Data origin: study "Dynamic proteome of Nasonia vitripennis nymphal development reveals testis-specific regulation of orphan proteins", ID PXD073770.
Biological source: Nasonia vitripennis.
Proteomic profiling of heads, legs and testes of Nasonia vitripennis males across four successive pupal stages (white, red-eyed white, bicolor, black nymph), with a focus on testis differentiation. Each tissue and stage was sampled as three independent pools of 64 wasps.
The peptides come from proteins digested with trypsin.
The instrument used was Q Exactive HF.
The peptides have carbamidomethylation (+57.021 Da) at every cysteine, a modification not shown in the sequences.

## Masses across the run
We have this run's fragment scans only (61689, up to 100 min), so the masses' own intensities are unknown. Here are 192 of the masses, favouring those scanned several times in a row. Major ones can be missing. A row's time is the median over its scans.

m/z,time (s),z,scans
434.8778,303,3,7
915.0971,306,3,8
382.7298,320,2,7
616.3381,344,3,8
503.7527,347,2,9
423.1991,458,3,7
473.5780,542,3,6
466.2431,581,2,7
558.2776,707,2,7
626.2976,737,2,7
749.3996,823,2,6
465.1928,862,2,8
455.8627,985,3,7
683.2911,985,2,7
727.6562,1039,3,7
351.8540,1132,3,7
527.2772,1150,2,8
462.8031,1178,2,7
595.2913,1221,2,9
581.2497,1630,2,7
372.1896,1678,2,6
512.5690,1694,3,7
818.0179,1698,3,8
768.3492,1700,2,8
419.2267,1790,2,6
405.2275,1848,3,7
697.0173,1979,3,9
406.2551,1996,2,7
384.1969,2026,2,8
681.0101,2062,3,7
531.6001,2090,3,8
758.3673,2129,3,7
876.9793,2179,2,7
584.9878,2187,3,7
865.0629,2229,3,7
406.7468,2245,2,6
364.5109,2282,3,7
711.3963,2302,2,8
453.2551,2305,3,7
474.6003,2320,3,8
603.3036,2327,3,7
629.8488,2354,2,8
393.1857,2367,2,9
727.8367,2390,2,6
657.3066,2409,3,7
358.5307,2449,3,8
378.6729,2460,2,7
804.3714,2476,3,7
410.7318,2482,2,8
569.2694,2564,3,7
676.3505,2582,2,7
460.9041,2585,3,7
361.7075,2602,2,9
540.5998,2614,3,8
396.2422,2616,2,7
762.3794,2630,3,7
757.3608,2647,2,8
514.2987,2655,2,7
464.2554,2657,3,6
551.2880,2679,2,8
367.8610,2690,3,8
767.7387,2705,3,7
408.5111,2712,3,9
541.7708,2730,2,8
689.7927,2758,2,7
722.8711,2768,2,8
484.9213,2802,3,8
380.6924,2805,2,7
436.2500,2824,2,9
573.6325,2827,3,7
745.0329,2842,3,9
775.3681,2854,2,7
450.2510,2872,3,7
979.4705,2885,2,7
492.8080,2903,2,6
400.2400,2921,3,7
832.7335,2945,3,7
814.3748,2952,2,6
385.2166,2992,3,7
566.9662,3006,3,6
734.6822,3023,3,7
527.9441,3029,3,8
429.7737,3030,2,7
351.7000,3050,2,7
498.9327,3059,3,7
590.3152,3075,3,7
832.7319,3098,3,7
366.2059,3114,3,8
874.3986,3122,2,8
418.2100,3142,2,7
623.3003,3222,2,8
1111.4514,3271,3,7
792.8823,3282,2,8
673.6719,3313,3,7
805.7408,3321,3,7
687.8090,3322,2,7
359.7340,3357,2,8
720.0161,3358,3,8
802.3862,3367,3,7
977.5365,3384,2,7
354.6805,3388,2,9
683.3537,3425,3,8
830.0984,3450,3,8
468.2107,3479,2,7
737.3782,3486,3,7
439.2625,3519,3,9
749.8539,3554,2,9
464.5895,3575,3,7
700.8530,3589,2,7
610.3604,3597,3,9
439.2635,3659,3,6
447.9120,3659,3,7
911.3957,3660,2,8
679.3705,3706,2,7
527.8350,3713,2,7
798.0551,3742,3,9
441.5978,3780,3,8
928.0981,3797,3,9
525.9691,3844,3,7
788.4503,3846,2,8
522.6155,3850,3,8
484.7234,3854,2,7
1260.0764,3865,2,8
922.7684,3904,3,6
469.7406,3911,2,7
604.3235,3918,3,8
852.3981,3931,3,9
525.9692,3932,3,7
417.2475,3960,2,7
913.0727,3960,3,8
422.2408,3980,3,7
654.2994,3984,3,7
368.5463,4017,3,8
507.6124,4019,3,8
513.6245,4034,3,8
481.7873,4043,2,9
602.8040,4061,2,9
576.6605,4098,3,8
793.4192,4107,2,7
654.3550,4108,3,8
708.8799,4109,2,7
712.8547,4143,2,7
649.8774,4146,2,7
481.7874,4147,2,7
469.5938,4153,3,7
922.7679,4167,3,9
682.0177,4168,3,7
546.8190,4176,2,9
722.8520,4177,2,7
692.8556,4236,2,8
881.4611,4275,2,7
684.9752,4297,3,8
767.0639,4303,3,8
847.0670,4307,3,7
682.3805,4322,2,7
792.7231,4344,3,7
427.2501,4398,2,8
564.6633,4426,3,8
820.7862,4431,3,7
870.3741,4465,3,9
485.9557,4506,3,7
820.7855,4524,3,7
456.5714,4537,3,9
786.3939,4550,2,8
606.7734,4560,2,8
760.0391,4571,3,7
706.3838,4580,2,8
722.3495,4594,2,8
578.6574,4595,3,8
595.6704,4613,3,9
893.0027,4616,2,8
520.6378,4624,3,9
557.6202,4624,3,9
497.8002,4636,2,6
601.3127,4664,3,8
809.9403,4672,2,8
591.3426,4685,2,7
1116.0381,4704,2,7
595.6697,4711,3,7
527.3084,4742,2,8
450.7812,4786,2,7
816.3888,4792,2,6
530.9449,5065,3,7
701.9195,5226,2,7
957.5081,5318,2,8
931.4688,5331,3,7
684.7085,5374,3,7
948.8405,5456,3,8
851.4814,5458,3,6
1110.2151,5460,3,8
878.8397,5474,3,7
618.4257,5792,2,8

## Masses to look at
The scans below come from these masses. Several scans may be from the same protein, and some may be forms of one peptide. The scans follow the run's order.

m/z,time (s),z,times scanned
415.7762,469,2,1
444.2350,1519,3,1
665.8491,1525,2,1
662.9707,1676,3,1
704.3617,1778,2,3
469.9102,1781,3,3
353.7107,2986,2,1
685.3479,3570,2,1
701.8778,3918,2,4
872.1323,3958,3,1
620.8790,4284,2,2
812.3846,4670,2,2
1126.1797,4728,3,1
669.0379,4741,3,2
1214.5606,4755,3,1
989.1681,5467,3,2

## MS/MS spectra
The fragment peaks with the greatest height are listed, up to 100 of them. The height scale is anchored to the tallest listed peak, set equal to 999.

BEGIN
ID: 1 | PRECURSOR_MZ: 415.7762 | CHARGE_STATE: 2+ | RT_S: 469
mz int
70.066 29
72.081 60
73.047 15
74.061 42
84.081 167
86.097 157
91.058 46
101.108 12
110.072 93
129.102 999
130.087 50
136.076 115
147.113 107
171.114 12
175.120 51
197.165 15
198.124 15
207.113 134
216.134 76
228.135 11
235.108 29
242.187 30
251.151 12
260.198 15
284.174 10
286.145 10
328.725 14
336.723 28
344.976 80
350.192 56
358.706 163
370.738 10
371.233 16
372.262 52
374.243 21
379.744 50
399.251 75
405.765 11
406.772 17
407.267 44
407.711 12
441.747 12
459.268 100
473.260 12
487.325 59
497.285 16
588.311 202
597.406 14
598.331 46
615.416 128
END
Peptide: SKKLNLK [98%]
Marked peaks:
m/z 84.081: immonium K-NH3
m/z 86.097: immonium L/I
m/z 101.108: immonium K
m/z 129.102: y1-H2O
m/z 130.087: y1-NH3
m/z 147.113: y1
m/z 198.124: b2-H2O
m/z 216.134: b2
m/z 242.187: y2-H2O
m/z 260.198: y2
m/z 372.262: y6++
m/z 374.243: y3
m/z 406.772: p-H2O++
m/z 407.267: p-NH3++
m/z 487.325: y4
m/z 615.416: y5

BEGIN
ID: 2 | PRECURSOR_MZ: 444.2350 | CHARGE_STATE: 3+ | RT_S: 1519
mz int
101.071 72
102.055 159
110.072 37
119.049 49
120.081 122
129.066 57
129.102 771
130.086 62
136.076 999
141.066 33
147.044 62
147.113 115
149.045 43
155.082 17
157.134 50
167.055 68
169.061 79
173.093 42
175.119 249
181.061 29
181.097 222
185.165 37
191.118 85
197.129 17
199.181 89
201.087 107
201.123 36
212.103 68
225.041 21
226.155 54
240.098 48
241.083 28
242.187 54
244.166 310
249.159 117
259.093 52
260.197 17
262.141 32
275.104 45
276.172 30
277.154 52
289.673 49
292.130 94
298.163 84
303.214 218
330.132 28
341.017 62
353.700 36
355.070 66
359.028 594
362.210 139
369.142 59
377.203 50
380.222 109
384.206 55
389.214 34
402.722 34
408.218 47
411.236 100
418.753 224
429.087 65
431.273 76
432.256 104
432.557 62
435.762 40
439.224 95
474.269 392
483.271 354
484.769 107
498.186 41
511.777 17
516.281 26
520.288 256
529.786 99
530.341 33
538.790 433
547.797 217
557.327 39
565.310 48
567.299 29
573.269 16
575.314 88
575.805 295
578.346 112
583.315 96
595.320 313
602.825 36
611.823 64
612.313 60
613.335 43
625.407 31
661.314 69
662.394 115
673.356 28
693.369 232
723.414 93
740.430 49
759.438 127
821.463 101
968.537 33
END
Peptide: YQAFKDFQKR [99%]
Marked peaks:
m/z 101.071: immonium Q
m/z 120.081: immonium F
m/z 136.076: immonium Y
m/z 175.119: y1
m/z 275.104: b2-NH3
m/z 289.673: y4++
m/z 292.130: b2
m/z 303.214: y2
m/z 402.722: y6-NH3++
m/z 411.236: y6++
m/z 431.273: y3
m/z 484.769: y7++
m/z 511.777: y8-NH3++
m/z 520.288: y8++
m/z 575.314: y9-H2O++
m/z 575.805: y9-NH3++
m/z 578.346: y4
m/z 693.369: y5
m/z 821.463: y6
m/z 968.537: y7

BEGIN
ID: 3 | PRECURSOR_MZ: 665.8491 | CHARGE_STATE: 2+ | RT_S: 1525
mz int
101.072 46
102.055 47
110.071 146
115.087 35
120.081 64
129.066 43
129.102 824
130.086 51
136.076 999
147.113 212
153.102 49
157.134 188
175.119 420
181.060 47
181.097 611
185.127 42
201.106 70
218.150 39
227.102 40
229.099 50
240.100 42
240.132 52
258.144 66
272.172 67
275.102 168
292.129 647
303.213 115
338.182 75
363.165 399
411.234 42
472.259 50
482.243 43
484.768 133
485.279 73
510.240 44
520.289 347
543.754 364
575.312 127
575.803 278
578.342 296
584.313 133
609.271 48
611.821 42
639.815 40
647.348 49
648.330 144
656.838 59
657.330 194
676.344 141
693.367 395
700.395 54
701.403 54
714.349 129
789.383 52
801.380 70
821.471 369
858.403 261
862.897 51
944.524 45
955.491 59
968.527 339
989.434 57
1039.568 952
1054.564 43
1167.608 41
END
Same neutral mass as scan 2, in a different charge state and at about the same time. Shared peaks include that scan's y2, y4, y5, y6, y6++, y7, y7++ and y8++.
Peptide: YQAFKDFQKR [99%]
Marked peaks:
m/z 101.072: immonium Q
m/z 120.081: immonium F
m/z 136.076: immonium Y
m/z 175.119: y1
m/z 275.102: b2-NH3
m/z 292.129: b2
m/z 303.213: y2
m/z 338.182: y5-H2O++
m/z 363.165: b3
m/z 411.234: y6++
m/z 484.768: y7++
m/z 510.240: b4
m/z 520.289: y8++
m/z 575.312: y9-H2O++
m/z 575.803: y9-NH3++
m/z 578.342: y4
m/z 584.313: y9++
m/z 656.838: p-H2O++
m/z 657.330: p-NH3++
m/z 676.344: y5-NH3
m/z 693.367: y5
m/z 821.471: y6
m/z 968.527: y7
m/z 1039.568: y8
m/z 1167.608: y9

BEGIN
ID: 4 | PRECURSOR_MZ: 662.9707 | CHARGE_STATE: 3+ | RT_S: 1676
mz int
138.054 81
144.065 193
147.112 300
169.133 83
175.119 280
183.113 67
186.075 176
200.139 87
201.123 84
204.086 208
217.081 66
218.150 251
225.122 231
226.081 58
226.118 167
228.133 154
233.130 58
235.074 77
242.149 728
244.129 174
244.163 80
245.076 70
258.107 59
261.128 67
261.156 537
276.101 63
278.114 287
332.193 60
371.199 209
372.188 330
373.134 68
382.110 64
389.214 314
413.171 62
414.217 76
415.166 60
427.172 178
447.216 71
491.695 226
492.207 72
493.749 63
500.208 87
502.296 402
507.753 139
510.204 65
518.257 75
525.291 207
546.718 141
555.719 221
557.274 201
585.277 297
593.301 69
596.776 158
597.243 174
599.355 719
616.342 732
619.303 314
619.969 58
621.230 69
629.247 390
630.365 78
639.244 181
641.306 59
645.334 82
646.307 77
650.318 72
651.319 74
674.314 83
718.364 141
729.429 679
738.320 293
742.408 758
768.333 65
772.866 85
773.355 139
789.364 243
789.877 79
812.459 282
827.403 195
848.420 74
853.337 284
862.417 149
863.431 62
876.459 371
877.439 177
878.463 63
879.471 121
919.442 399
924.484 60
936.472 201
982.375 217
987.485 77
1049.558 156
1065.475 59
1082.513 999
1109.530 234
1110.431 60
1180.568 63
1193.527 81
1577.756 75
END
Peptide: no confident match
Several fragments fit a peptide of similar m/z: IQYGGSVTADNAK/2 at m/z 662.33, with y1 147.112, y2 218.150, b2 242.149, y3 332.193, y5 518.257, y6 619.303, b9 877.439, y10 919.442, y11 1082.513

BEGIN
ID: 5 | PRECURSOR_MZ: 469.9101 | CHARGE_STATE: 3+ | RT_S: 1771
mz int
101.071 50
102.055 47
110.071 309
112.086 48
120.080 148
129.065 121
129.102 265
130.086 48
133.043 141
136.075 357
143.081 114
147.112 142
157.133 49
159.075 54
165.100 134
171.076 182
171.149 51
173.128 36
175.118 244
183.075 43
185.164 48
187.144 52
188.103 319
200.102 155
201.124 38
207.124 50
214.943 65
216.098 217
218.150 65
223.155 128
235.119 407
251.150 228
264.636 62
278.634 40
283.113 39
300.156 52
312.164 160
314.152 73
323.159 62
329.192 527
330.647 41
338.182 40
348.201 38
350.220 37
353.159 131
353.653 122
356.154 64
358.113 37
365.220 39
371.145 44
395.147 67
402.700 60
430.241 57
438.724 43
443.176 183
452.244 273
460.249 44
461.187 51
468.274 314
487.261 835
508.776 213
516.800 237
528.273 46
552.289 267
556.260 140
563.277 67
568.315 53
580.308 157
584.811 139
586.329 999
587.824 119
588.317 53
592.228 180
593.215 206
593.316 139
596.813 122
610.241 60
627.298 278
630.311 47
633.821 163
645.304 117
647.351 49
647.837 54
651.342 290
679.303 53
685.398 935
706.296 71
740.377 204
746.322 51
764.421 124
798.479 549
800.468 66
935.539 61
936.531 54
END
Peptide: NTCPHIVVGTPGR [99%]
Marked peaks:
m/z 110.071: immonium H
m/z 112.086: immonium R-NH3
m/z 133.043: immonium C(cam)
m/z 159.075: int GT
m/z 165.100: y3++
m/z 175.118: y1
m/z 188.103: a2
m/z 207.124: int PH-CO
m/z 216.098: b2
m/z 223.155: int HI-CO
m/z 235.119: int PH
m/z 251.150: int HI
m/z 312.164: y3-NH3
m/z 329.192: y3
m/z 348.201: int PHI
m/z 350.220: int HIV
m/z 353.159: b6-H2O++
m/z 353.653: b6-NH3++
m/z 358.113: b3-H2O
m/z 395.147: int CPH
m/z 402.700: b7-H2O++
m/z 430.241: y4
m/z 468.274: y9++
m/z 487.261: y5
m/z 516.800: y10++
m/z 568.315: y6-H2O
m/z 586.329: y6
m/z 592.228: b5-H2O
m/z 593.215: b5-NH3
m/z 596.813: y11++
m/z 610.241: b5
m/z 685.398: y7
m/z 706.296: b6-NH3
m/z 798.479: y8
m/z 935.539: y9
Apparently also in the isolation window: EGHHIALAQSFAK/3 at m/z 470.25, with y1 147.112, y2 218.150, y3 365.220, b4 461.187, y5 580.308, b6 645.304, y6 651.342

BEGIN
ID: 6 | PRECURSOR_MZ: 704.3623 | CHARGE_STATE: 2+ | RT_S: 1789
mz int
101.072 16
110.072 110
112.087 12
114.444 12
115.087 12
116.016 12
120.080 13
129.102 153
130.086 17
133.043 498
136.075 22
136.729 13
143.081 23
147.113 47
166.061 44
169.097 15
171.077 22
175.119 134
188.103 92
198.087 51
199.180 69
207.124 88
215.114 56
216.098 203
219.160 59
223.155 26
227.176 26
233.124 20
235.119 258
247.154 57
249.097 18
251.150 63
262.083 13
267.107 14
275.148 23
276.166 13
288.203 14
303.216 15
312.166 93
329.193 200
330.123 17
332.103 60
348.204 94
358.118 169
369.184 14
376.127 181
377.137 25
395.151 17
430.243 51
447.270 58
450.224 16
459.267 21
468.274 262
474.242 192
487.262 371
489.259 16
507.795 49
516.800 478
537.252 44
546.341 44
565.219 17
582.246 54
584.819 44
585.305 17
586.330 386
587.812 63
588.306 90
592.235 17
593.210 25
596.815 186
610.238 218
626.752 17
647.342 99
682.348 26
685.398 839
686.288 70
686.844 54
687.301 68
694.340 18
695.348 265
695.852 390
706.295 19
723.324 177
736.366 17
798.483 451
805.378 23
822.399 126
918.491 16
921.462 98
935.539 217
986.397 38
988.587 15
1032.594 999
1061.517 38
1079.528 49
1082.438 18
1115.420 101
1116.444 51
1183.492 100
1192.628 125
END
Same neutral mass as scan 5, at another charge and at about the same time. The peaks in common include that scan's y5, y6, y7, y8, y9, y9++, y10++ and y11++.
Peptide: NTCPHIVVGTPGR [99%]
Marked peaks:
m/z 110.072: immonium H
m/z 112.087: immonium R-NH3
m/z 133.043: immonium C(cam)
m/z 175.119: y1
m/z 188.103: a2
m/z 198.087: b2-H2O
m/z 207.124: int PH-CO
m/z 215.114: y2-NH3
m/z 216.098: b2
m/z 223.155: int HI-CO
m/z 235.119: int PH
m/z 251.150: int HI
m/z 262.083: int TC
m/z 312.166: y3-NH3
m/z 329.193: y3
m/z 348.204: int PHI
m/z 358.118: b3-H2O
m/z 376.127: b3
m/z 395.151: int CPH
m/z 430.243: y4
m/z 447.270: int PHIV
m/z 459.267: y9-H2O++
m/z 468.274: y9++
m/z 487.262: y5
m/z 507.795: y10-H2O++
m/z 516.800: y10++
m/z 546.341: int PHIVV
m/z 582.246: a5
m/z 586.330: y6
m/z 587.812: y11-H2O++
m/z 588.306: y11-NH3++
m/z 592.235: b5-H2O
m/z 593.210: b5-NH3
m/z 596.815: y11++
m/z 610.238: b5
m/z 647.342: y12++
m/z 685.398: y7
m/z 695.852: p-NH3++
m/z 706.295: b6-NH3
m/z 723.324: b6
m/z 798.483: y8
m/z 822.399: b7
m/z 921.462: b8
m/z 935.539: y9
m/z 1032.594: y10
m/z 1061.517: b10-H2O
m/z 1079.528: b10
m/z 1192.628: y11

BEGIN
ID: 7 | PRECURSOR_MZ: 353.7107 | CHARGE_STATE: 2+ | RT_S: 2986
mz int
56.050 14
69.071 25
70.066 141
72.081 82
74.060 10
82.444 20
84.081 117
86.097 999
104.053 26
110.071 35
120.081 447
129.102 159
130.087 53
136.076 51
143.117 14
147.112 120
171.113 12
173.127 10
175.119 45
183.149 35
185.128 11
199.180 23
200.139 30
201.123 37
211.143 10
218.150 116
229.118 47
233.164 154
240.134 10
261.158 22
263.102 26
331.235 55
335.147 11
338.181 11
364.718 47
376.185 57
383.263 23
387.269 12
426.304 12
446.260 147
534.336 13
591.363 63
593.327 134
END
Peptide: unassigned

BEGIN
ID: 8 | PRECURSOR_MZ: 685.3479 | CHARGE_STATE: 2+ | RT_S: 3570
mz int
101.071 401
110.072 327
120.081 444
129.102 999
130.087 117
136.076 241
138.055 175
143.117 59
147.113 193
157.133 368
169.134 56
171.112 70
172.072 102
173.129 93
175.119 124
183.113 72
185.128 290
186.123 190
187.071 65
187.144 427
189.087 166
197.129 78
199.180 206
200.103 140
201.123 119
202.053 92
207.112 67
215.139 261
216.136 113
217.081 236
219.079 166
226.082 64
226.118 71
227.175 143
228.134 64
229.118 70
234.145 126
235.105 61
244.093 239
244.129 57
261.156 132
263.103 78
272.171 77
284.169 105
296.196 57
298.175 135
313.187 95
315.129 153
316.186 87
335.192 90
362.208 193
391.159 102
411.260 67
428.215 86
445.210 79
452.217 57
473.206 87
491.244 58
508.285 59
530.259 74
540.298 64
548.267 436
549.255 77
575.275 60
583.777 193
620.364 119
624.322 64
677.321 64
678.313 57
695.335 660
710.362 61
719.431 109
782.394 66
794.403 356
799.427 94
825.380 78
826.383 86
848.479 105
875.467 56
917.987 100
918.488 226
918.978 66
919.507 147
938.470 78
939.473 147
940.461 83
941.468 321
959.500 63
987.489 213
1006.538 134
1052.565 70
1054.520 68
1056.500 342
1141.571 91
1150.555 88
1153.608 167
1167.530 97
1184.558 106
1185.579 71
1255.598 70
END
Peptide: SEFSAEVATITSK [99%]
Marked peaks:
m/z 120.081: immonium F
m/z 129.102: y1-H2O
m/z 130.087: y1-NH3
m/z 147.113: y1
m/z 189.087: a2
m/z 216.136: y2-H2O
m/z 217.081: b2
m/z 234.145: y2
m/z 335.192: y3
m/z 620.364: y6
m/z 719.431: y7
m/z 848.479: y8
m/z 919.507: y9
m/z 1006.538: y10
m/z 1153.608: y11
Apparently also in the isolation window: LAQDFVFGETNK/2 at m/z 684.84, with b2 185.128, y2 261.156, b3 313.187, b4 428.215, y4 491.244, y5 548.267, y6 695.335, y7 794.403, y8 941.468, y9 1056.500, y10 1184.558, y11 1255.598

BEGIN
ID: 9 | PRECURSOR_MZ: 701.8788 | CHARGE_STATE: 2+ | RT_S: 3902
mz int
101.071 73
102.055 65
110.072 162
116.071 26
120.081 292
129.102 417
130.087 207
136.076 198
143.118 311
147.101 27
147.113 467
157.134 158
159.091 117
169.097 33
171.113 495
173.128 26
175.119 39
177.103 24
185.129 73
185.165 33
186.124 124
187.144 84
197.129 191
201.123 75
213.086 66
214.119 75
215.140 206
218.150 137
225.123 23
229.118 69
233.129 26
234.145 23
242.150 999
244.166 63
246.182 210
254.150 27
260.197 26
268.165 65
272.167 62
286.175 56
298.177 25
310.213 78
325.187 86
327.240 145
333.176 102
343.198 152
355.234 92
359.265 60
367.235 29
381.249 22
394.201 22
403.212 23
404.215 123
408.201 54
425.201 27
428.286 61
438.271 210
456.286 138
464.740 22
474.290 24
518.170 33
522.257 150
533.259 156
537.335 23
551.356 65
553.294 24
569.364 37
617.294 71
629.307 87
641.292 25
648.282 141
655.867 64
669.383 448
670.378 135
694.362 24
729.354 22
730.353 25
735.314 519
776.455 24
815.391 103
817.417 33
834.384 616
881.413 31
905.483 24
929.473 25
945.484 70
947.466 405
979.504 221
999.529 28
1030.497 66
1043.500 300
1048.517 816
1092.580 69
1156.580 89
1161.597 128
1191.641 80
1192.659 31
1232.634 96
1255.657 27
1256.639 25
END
Peptide: GLAITLVSDEADAK [90%]
Marked peaks:
m/z 102.055: immonium E
m/z 129.102: y1-H2O
m/z 130.087: y1-NH3
m/z 143.118: a2
m/z 147.113: y1
m/z 157.134: int LA-CO
m/z 171.113: b2
m/z 185.129: int LA
m/z 187.144: int IT-CO
m/z 197.129: int IT-H2O
m/z 201.123: y2-NH3
m/z 215.140: int IT
m/z 218.150: y2
m/z 242.150: b3
m/z 268.165: int AIT-H2O
m/z 286.175: int AIT
m/z 327.240: a4
m/z 333.176: y3
m/z 355.234: b4
m/z 404.215: y4
m/z 428.286: a5
m/z 438.271: b5-H2O
m/z 456.286: b5
m/z 533.259: y5
m/z 551.356: b6-H2O
m/z 569.364: b6
m/z 648.282: y6
m/z 735.314: y7
m/z 834.384: y8
m/z 947.466: y9
m/z 999.529: b10
m/z 1030.497: y10-H2O
m/z 1048.517: y10
m/z 1161.597: y11
m/z 1232.634: y12
m/z 1256.639: b13

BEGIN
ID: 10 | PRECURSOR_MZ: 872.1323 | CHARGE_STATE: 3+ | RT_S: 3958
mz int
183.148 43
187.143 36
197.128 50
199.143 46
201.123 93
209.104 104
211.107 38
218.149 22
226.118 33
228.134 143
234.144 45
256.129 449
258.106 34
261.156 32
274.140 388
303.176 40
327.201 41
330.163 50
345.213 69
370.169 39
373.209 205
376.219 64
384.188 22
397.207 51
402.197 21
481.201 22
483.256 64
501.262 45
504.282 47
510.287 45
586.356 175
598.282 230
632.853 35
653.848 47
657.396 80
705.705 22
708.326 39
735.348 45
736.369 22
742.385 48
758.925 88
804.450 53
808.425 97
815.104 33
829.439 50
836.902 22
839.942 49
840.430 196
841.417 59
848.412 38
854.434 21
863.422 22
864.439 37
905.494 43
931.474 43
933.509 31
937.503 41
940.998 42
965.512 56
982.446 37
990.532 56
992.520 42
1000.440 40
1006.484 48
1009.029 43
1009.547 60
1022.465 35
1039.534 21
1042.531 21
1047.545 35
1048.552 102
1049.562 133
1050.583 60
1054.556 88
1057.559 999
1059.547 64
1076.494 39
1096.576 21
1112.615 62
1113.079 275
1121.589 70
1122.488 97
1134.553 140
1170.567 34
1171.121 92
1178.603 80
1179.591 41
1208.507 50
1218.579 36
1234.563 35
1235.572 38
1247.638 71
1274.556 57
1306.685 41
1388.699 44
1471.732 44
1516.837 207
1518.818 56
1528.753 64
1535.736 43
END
Peptide: SSVVQPSGQLDPIKEGSTFAPISAAK [99%]
Marked peaks:
m/z 199.143: int VV
m/z 201.123: y2-NH3
m/z 218.149: y2
m/z 226.118: int QP
m/z 228.134: int VQ
m/z 256.129: b3-H2O
m/z 274.140: b3
m/z 327.201: int VVQ
m/z 345.213: a4
m/z 370.169: int QPSG
m/z 373.209: b4
m/z 376.219: y4
m/z 402.197: int KEGS
m/z 483.256: b5-H2O
m/z 501.262: b5
m/z 586.356: y6
m/z 598.282: int PSGQLD
m/z 653.848: y13++
m/z 657.396: y7
m/z 742.385: b8
m/z 758.925: y15++
m/z 804.450: y8
m/z 905.494: y9
m/z 965.512: y19++
m/z 1006.484: b20-NH3++
m/z 1009.029: y20++
m/z 1048.552: y21-H2O++
m/z 1049.562: y11
m/z 1054.556: b21-H2O++
m/z 1057.559: y21++
m/z 1113.079: y22-NH3++
m/z 1121.589: y22++
m/z 1171.121: y23++
m/z 1178.603: y12
m/z 1306.685: y13
m/z 1516.837: y15

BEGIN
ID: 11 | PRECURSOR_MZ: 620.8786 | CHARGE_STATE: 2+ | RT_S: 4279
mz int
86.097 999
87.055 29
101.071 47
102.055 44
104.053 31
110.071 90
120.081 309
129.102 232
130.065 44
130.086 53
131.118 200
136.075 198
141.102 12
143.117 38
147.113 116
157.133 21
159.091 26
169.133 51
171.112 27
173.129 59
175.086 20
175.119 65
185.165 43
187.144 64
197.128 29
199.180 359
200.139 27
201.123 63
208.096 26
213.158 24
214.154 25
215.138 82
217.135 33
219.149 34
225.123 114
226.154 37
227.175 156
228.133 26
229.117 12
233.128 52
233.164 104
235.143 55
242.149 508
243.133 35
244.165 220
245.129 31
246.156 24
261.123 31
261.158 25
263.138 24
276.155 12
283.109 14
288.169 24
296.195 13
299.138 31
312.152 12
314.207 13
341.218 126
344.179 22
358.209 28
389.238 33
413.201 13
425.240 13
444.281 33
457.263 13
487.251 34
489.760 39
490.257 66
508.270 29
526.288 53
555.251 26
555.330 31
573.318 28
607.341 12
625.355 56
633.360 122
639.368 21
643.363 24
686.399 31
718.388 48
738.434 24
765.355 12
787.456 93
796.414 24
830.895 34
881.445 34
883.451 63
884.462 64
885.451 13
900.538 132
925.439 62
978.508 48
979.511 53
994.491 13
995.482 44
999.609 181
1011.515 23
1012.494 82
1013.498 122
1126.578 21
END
Peptide: LQVITLESIPK [99%]
Marked peaks:
m/z 86.097: immonium L/I
m/z 101.071: immonium Q
m/z 102.055: immonium E
m/z 129.102: y1-H2O
m/z 130.086: y1-NH3
m/z 147.113: y1
m/z 214.154: a2
m/z 225.123: b2-NH3
m/z 226.154: y2-H2O
m/z 242.149: b2
m/z 244.165: y2
m/z 296.195: int VIT-H2O
m/z 314.207: int VIT
m/z 341.218: b3
m/z 344.179: int TLE
m/z 444.281: y4
m/z 457.263: int ITLE
m/z 555.330: y10-H2O++
m/z 573.318: y5
m/z 787.456: y7
m/z 900.538: y8
m/z 999.609: y9
Apparently also in the isolation window: LLESYPFLEK/2 at m/z 619.84, with b2 227.175, y2 276.155, y3 389.238, y5 633.360, y7 883.451, y8 1012.494

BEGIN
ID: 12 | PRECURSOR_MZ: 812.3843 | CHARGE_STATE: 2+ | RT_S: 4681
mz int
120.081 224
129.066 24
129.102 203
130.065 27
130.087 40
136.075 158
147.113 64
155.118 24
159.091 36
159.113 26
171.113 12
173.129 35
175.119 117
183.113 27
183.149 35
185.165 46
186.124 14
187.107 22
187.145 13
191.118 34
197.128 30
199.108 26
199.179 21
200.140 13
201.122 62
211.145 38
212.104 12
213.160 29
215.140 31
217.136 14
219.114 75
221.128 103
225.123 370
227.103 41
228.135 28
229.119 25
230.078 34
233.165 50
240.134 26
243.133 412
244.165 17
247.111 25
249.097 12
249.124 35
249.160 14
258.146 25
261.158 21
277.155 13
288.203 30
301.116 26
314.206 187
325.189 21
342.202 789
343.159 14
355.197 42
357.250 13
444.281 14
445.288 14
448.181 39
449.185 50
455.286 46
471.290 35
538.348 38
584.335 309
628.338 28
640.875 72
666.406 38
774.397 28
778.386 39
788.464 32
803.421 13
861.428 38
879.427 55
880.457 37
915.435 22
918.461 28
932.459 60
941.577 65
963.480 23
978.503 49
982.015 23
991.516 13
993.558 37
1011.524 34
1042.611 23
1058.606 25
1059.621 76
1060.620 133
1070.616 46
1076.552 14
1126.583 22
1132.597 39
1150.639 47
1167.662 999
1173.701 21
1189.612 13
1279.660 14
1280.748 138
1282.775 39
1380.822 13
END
Peptide: unidentified

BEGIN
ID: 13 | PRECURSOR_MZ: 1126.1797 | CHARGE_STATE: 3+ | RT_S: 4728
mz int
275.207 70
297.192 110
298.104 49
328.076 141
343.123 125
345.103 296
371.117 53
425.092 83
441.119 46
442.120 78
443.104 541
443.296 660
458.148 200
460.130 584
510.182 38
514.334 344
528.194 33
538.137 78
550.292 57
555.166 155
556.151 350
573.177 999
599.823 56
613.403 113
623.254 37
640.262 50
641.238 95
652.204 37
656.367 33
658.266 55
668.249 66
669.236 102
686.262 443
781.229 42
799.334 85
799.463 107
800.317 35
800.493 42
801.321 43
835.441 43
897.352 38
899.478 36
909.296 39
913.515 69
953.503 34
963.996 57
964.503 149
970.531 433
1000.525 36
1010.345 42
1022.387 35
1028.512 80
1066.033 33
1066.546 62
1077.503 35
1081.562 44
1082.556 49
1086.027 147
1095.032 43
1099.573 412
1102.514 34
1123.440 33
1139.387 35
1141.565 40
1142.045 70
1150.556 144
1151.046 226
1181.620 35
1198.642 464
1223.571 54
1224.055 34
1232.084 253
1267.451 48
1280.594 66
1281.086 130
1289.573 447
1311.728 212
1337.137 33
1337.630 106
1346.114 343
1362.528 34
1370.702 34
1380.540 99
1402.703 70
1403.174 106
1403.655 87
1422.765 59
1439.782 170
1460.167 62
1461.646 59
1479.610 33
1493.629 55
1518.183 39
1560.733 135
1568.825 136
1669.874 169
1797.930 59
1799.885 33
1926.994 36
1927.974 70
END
Peptide: (+42.01)-ADNDDLLDYEDEEQTEQIVEGNGEVAPAKK [99%]
Marked peaks:
m/z 275.207: y2
m/z 297.192: int PAK
m/z 343.123: b3
m/z 345.103: int DND
m/z 441.119: b4-NH3
m/z 443.296: y4
m/z 458.148: b4
m/z 460.130: int DNDD
m/z 514.334: y5
m/z 550.292: y11++
m/z 555.166: b5-H2O
m/z 556.151: b5-NH3
m/z 573.177: b5
m/z 599.823: y12++
m/z 613.403: y6
m/z 656.367: y13++
m/z 658.266: a6
m/z 668.249: b6-H2O
m/z 669.236: b6-NH3
m/z 686.262: b6
m/z 799.463: y8
m/z 835.441: y16++
m/z 897.352: b8-NH3
m/z 899.478: y17++
m/z 913.515: y9
m/z 953.503: y10-NH3
m/z 963.996: y18++
m/z 970.531: y10
m/z 1028.512: y19++
m/z 1077.503: y20-NH3++
m/z 1081.562: y11-H2O
m/z 1082.556: y11-NH3
m/z 1086.027: y20++
m/z 1099.573: y11
m/z 1142.045: y21-NH3++
m/z 1150.556: y21++
m/z 1181.620: y12-NH3
m/z 1198.642: y12
m/z 1223.571: y22-NH3++
m/z 1232.084: y22++
m/z 1280.594: y23-H2O++
m/z 1281.086: y23-NH3++
m/z 1311.728: y13
m/z 1337.137: y24-H2O++
m/z 1337.630: y24-NH3++
m/z 1422.765: y14-NH3
m/z 1439.782: y14
m/z 1568.825: y15
m/z 1669.874: y16
m/z 1797.930: y17
m/z 1926.994: y18

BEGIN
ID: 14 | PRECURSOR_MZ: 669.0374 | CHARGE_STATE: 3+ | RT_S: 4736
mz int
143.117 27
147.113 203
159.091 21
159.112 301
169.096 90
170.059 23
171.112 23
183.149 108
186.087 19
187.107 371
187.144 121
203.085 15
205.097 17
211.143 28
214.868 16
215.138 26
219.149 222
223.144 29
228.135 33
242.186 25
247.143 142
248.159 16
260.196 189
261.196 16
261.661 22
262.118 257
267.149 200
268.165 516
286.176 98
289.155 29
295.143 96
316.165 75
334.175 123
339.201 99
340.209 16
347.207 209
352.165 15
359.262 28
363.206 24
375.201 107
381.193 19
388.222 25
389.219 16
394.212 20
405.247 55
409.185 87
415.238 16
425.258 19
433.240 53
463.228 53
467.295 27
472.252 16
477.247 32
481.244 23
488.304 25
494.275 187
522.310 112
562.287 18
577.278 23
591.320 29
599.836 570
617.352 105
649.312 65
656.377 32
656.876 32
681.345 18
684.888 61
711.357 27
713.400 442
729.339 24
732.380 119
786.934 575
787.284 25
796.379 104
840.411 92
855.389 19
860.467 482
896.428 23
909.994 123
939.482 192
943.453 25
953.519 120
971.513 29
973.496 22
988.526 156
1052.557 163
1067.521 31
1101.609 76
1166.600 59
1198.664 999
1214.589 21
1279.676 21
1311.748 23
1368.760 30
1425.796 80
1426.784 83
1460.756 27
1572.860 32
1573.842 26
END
Peptide: VSVFFGGLPIQKDEEVLK [99%]
Marked peaks:
m/z 143.117: int GL-CO
m/z 147.113: y1
m/z 159.112: a2
m/z 169.096: b2-H2O
m/z 171.112: int GL
m/z 183.149: int LP-CO
m/z 187.107: b2
m/z 205.097: int FG
m/z 211.143: int LP
m/z 219.149: int VF-CO
m/z 228.135: int GGL
m/z 242.186: y2-H2O
m/z 247.143: int VF
m/z 260.196: y2
m/z 262.118: int FGG
m/z 267.149: int FF-CO
m/z 268.165: b3-H2O
m/z 286.176: b3
m/z 295.143: int FF
m/z 316.165: int SVF-H2O
m/z 334.175: int SVF
m/z 339.201: int PIQ
m/z 352.165: int FFG
m/z 359.262: y3
m/z 375.201: int FGGL
m/z 394.212: int VFF
m/z 405.247: a4
m/z 409.185: int FFGG
m/z 415.238: b4-H2O
m/z 433.240: b4
m/z 467.295: int PIQK
m/z 481.244: int SVFF
m/z 488.304: y4
m/z 591.320: y10-NH3++
m/z 599.836: y10++
m/z 617.352: y5
m/z 656.377: y11++
m/z 656.876: y11++ isotope
m/z 684.888: y12++
m/z 713.400: y13++
m/z 732.380: y6
m/z 786.934: y14++
m/z 860.467: y7
m/z 909.994: y16++
m/z 953.519: y17++
m/z 971.513: y8-NH3
m/z 988.526: y8
m/z 1101.609: y9
m/z 1198.664: y10
m/z 1311.748: y11
m/z 1368.760: y12
m/z 1425.796: y13
m/z 1572.860: y14

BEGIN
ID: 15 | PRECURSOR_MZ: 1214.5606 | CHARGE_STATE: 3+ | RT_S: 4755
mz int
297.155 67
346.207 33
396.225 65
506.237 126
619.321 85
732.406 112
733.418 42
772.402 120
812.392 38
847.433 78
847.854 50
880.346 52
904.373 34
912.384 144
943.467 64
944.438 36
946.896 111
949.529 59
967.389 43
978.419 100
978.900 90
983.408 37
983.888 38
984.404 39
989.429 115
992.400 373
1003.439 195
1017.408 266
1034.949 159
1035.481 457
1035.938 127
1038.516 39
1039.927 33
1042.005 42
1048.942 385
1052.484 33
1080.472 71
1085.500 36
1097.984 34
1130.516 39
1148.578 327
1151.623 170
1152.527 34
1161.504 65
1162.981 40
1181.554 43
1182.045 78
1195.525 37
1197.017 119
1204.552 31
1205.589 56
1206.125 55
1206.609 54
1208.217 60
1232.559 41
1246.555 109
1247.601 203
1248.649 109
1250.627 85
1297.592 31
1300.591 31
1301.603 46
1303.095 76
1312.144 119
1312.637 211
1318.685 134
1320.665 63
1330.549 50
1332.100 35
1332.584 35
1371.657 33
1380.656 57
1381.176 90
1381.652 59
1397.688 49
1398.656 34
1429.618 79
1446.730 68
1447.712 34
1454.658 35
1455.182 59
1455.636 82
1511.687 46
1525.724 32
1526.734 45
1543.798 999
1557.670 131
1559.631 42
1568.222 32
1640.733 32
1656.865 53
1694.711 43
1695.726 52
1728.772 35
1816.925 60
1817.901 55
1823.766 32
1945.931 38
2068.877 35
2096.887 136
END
Peptide: AISDCGFEHPSEVQHECIPQAVLGMDILCQAK as its M+2 isotope [99%]
Marked peaks:
m/z 297.155: int PQA
m/z 346.207: y3
m/z 396.225: int PQAV
m/z 506.237: y4
m/z 619.321: y5
m/z 732.406: y6
m/z 772.402: y14++
m/z 847.433: y7
m/z 847.854: b15++
m/z 880.346: b8
m/z 912.384: b16++
m/z 983.408: b17-H2O++
m/z 983.888: b17-NH3++
m/z 992.400: b17++
m/z 1017.408: b9
m/z 1035.481: y9
m/z 1039.927: b18-H2O++
m/z 1042.005: y18++
m/z 1048.942: b18++
m/z 1148.578: y10
m/z 1161.504: b20++
m/z 1197.017: b21++
m/z 1208.217: p-NH3+++
m/z 1246.555: b22++
m/z 1303.095: b23++
m/z 1312.144: y23++
m/z 1312.637: y23++ isotope
m/z 1318.685: y12
m/z 1330.549: b12
m/z 1371.657: y24-H2O++
m/z 1380.656: y24++
m/z 1429.618: b13
m/z 1446.730: y13
m/z 1454.658: b26++
m/z 1543.798: y14
m/z 1557.670: b14
m/z 1656.865: y15
m/z 1694.711: b15
m/z 1695.726: b15 isotope
m/z 1816.925: y16
m/z 1823.766: b16
m/z 1945.931: y17
m/z 2068.877: a18
m/z 2096.887: b18

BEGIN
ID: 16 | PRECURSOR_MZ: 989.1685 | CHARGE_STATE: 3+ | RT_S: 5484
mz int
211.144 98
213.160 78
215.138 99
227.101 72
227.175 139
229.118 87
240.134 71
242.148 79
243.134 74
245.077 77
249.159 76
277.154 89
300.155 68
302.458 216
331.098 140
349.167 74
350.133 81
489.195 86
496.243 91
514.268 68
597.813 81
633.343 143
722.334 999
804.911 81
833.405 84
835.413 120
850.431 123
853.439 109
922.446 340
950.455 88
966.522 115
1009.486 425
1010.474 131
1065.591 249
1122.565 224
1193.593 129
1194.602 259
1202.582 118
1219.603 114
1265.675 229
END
Peptide: unassigned
Several fragments fit a peptide of similar m/z: KGYEVLYLVEAVDEYALSSIPEFDSK/3 at m/z 988.83, with y4 496.243, y6 722.334, y8 922.446, y9 1009.486, b9 1065.591, y10 1122.565, b11 1265.675

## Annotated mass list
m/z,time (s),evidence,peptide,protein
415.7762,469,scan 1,SKKLNLK,RNA helicase (A0A7M7QR09)
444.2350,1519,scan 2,YQAFKDFQKR,a variant or close relative of RNA helicase (A0A7M7QR09)
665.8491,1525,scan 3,YQAFKDFQKR,a variant or close relative of RNA helicase (A0A7M7QR09)
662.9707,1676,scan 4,no label,-
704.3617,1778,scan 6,NTCPHIVVGTPGR,RNA helicase (A0A7M7QR09)
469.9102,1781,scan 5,NTCPHIVVGTPGR,RNA helicase (A0A7M7QR09)
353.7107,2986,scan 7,no label,-
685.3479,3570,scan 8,SEFSAEVATITSK,DDHD domain-containing protein (A0A7M7GF13)
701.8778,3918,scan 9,GLAITLVSDEADAK,a variant or close relative of RNA helicase (A0A7M7QR09)
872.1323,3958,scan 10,SSVVQPSGQLDPIKEGSTFAPISAAK,DDHD domain-containing protein (A0A7M7GF13)
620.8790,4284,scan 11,LQVITLESIPK,DDHD domain-containing protein (A0A7M7GF13)
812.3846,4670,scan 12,no label,-
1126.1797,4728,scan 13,(+42.01)-ADNDDLLDYEDEEQTEQIVEGNGEVAPAKK,RNA helicase (A0A7M7QR09)
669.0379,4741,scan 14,VSVFFGGLPIQKDEEVLK,RNA helicase (A0A7M7QR09)
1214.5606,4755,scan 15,AISDCGFEHPSEVQHECIPQAVLGMDILCQAK as its M+2 isotope,a variant or close relative of RNA helicase (A0A7M7QR09)
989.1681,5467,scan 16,no label,-

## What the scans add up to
- Scans 1, 2, 3, 5, 6, 9, 13, 14 and 15: 7 peptides of RNA helicase (100113749, A0A7M7QR09) or of its close relatives.
- Scans 8, 10 and 11: 3 peptides of DDHD domain-containing protein (A0A7M7GF13). These scans cover residues 397-422, 444-456 and 989-999 of its 1407 residues.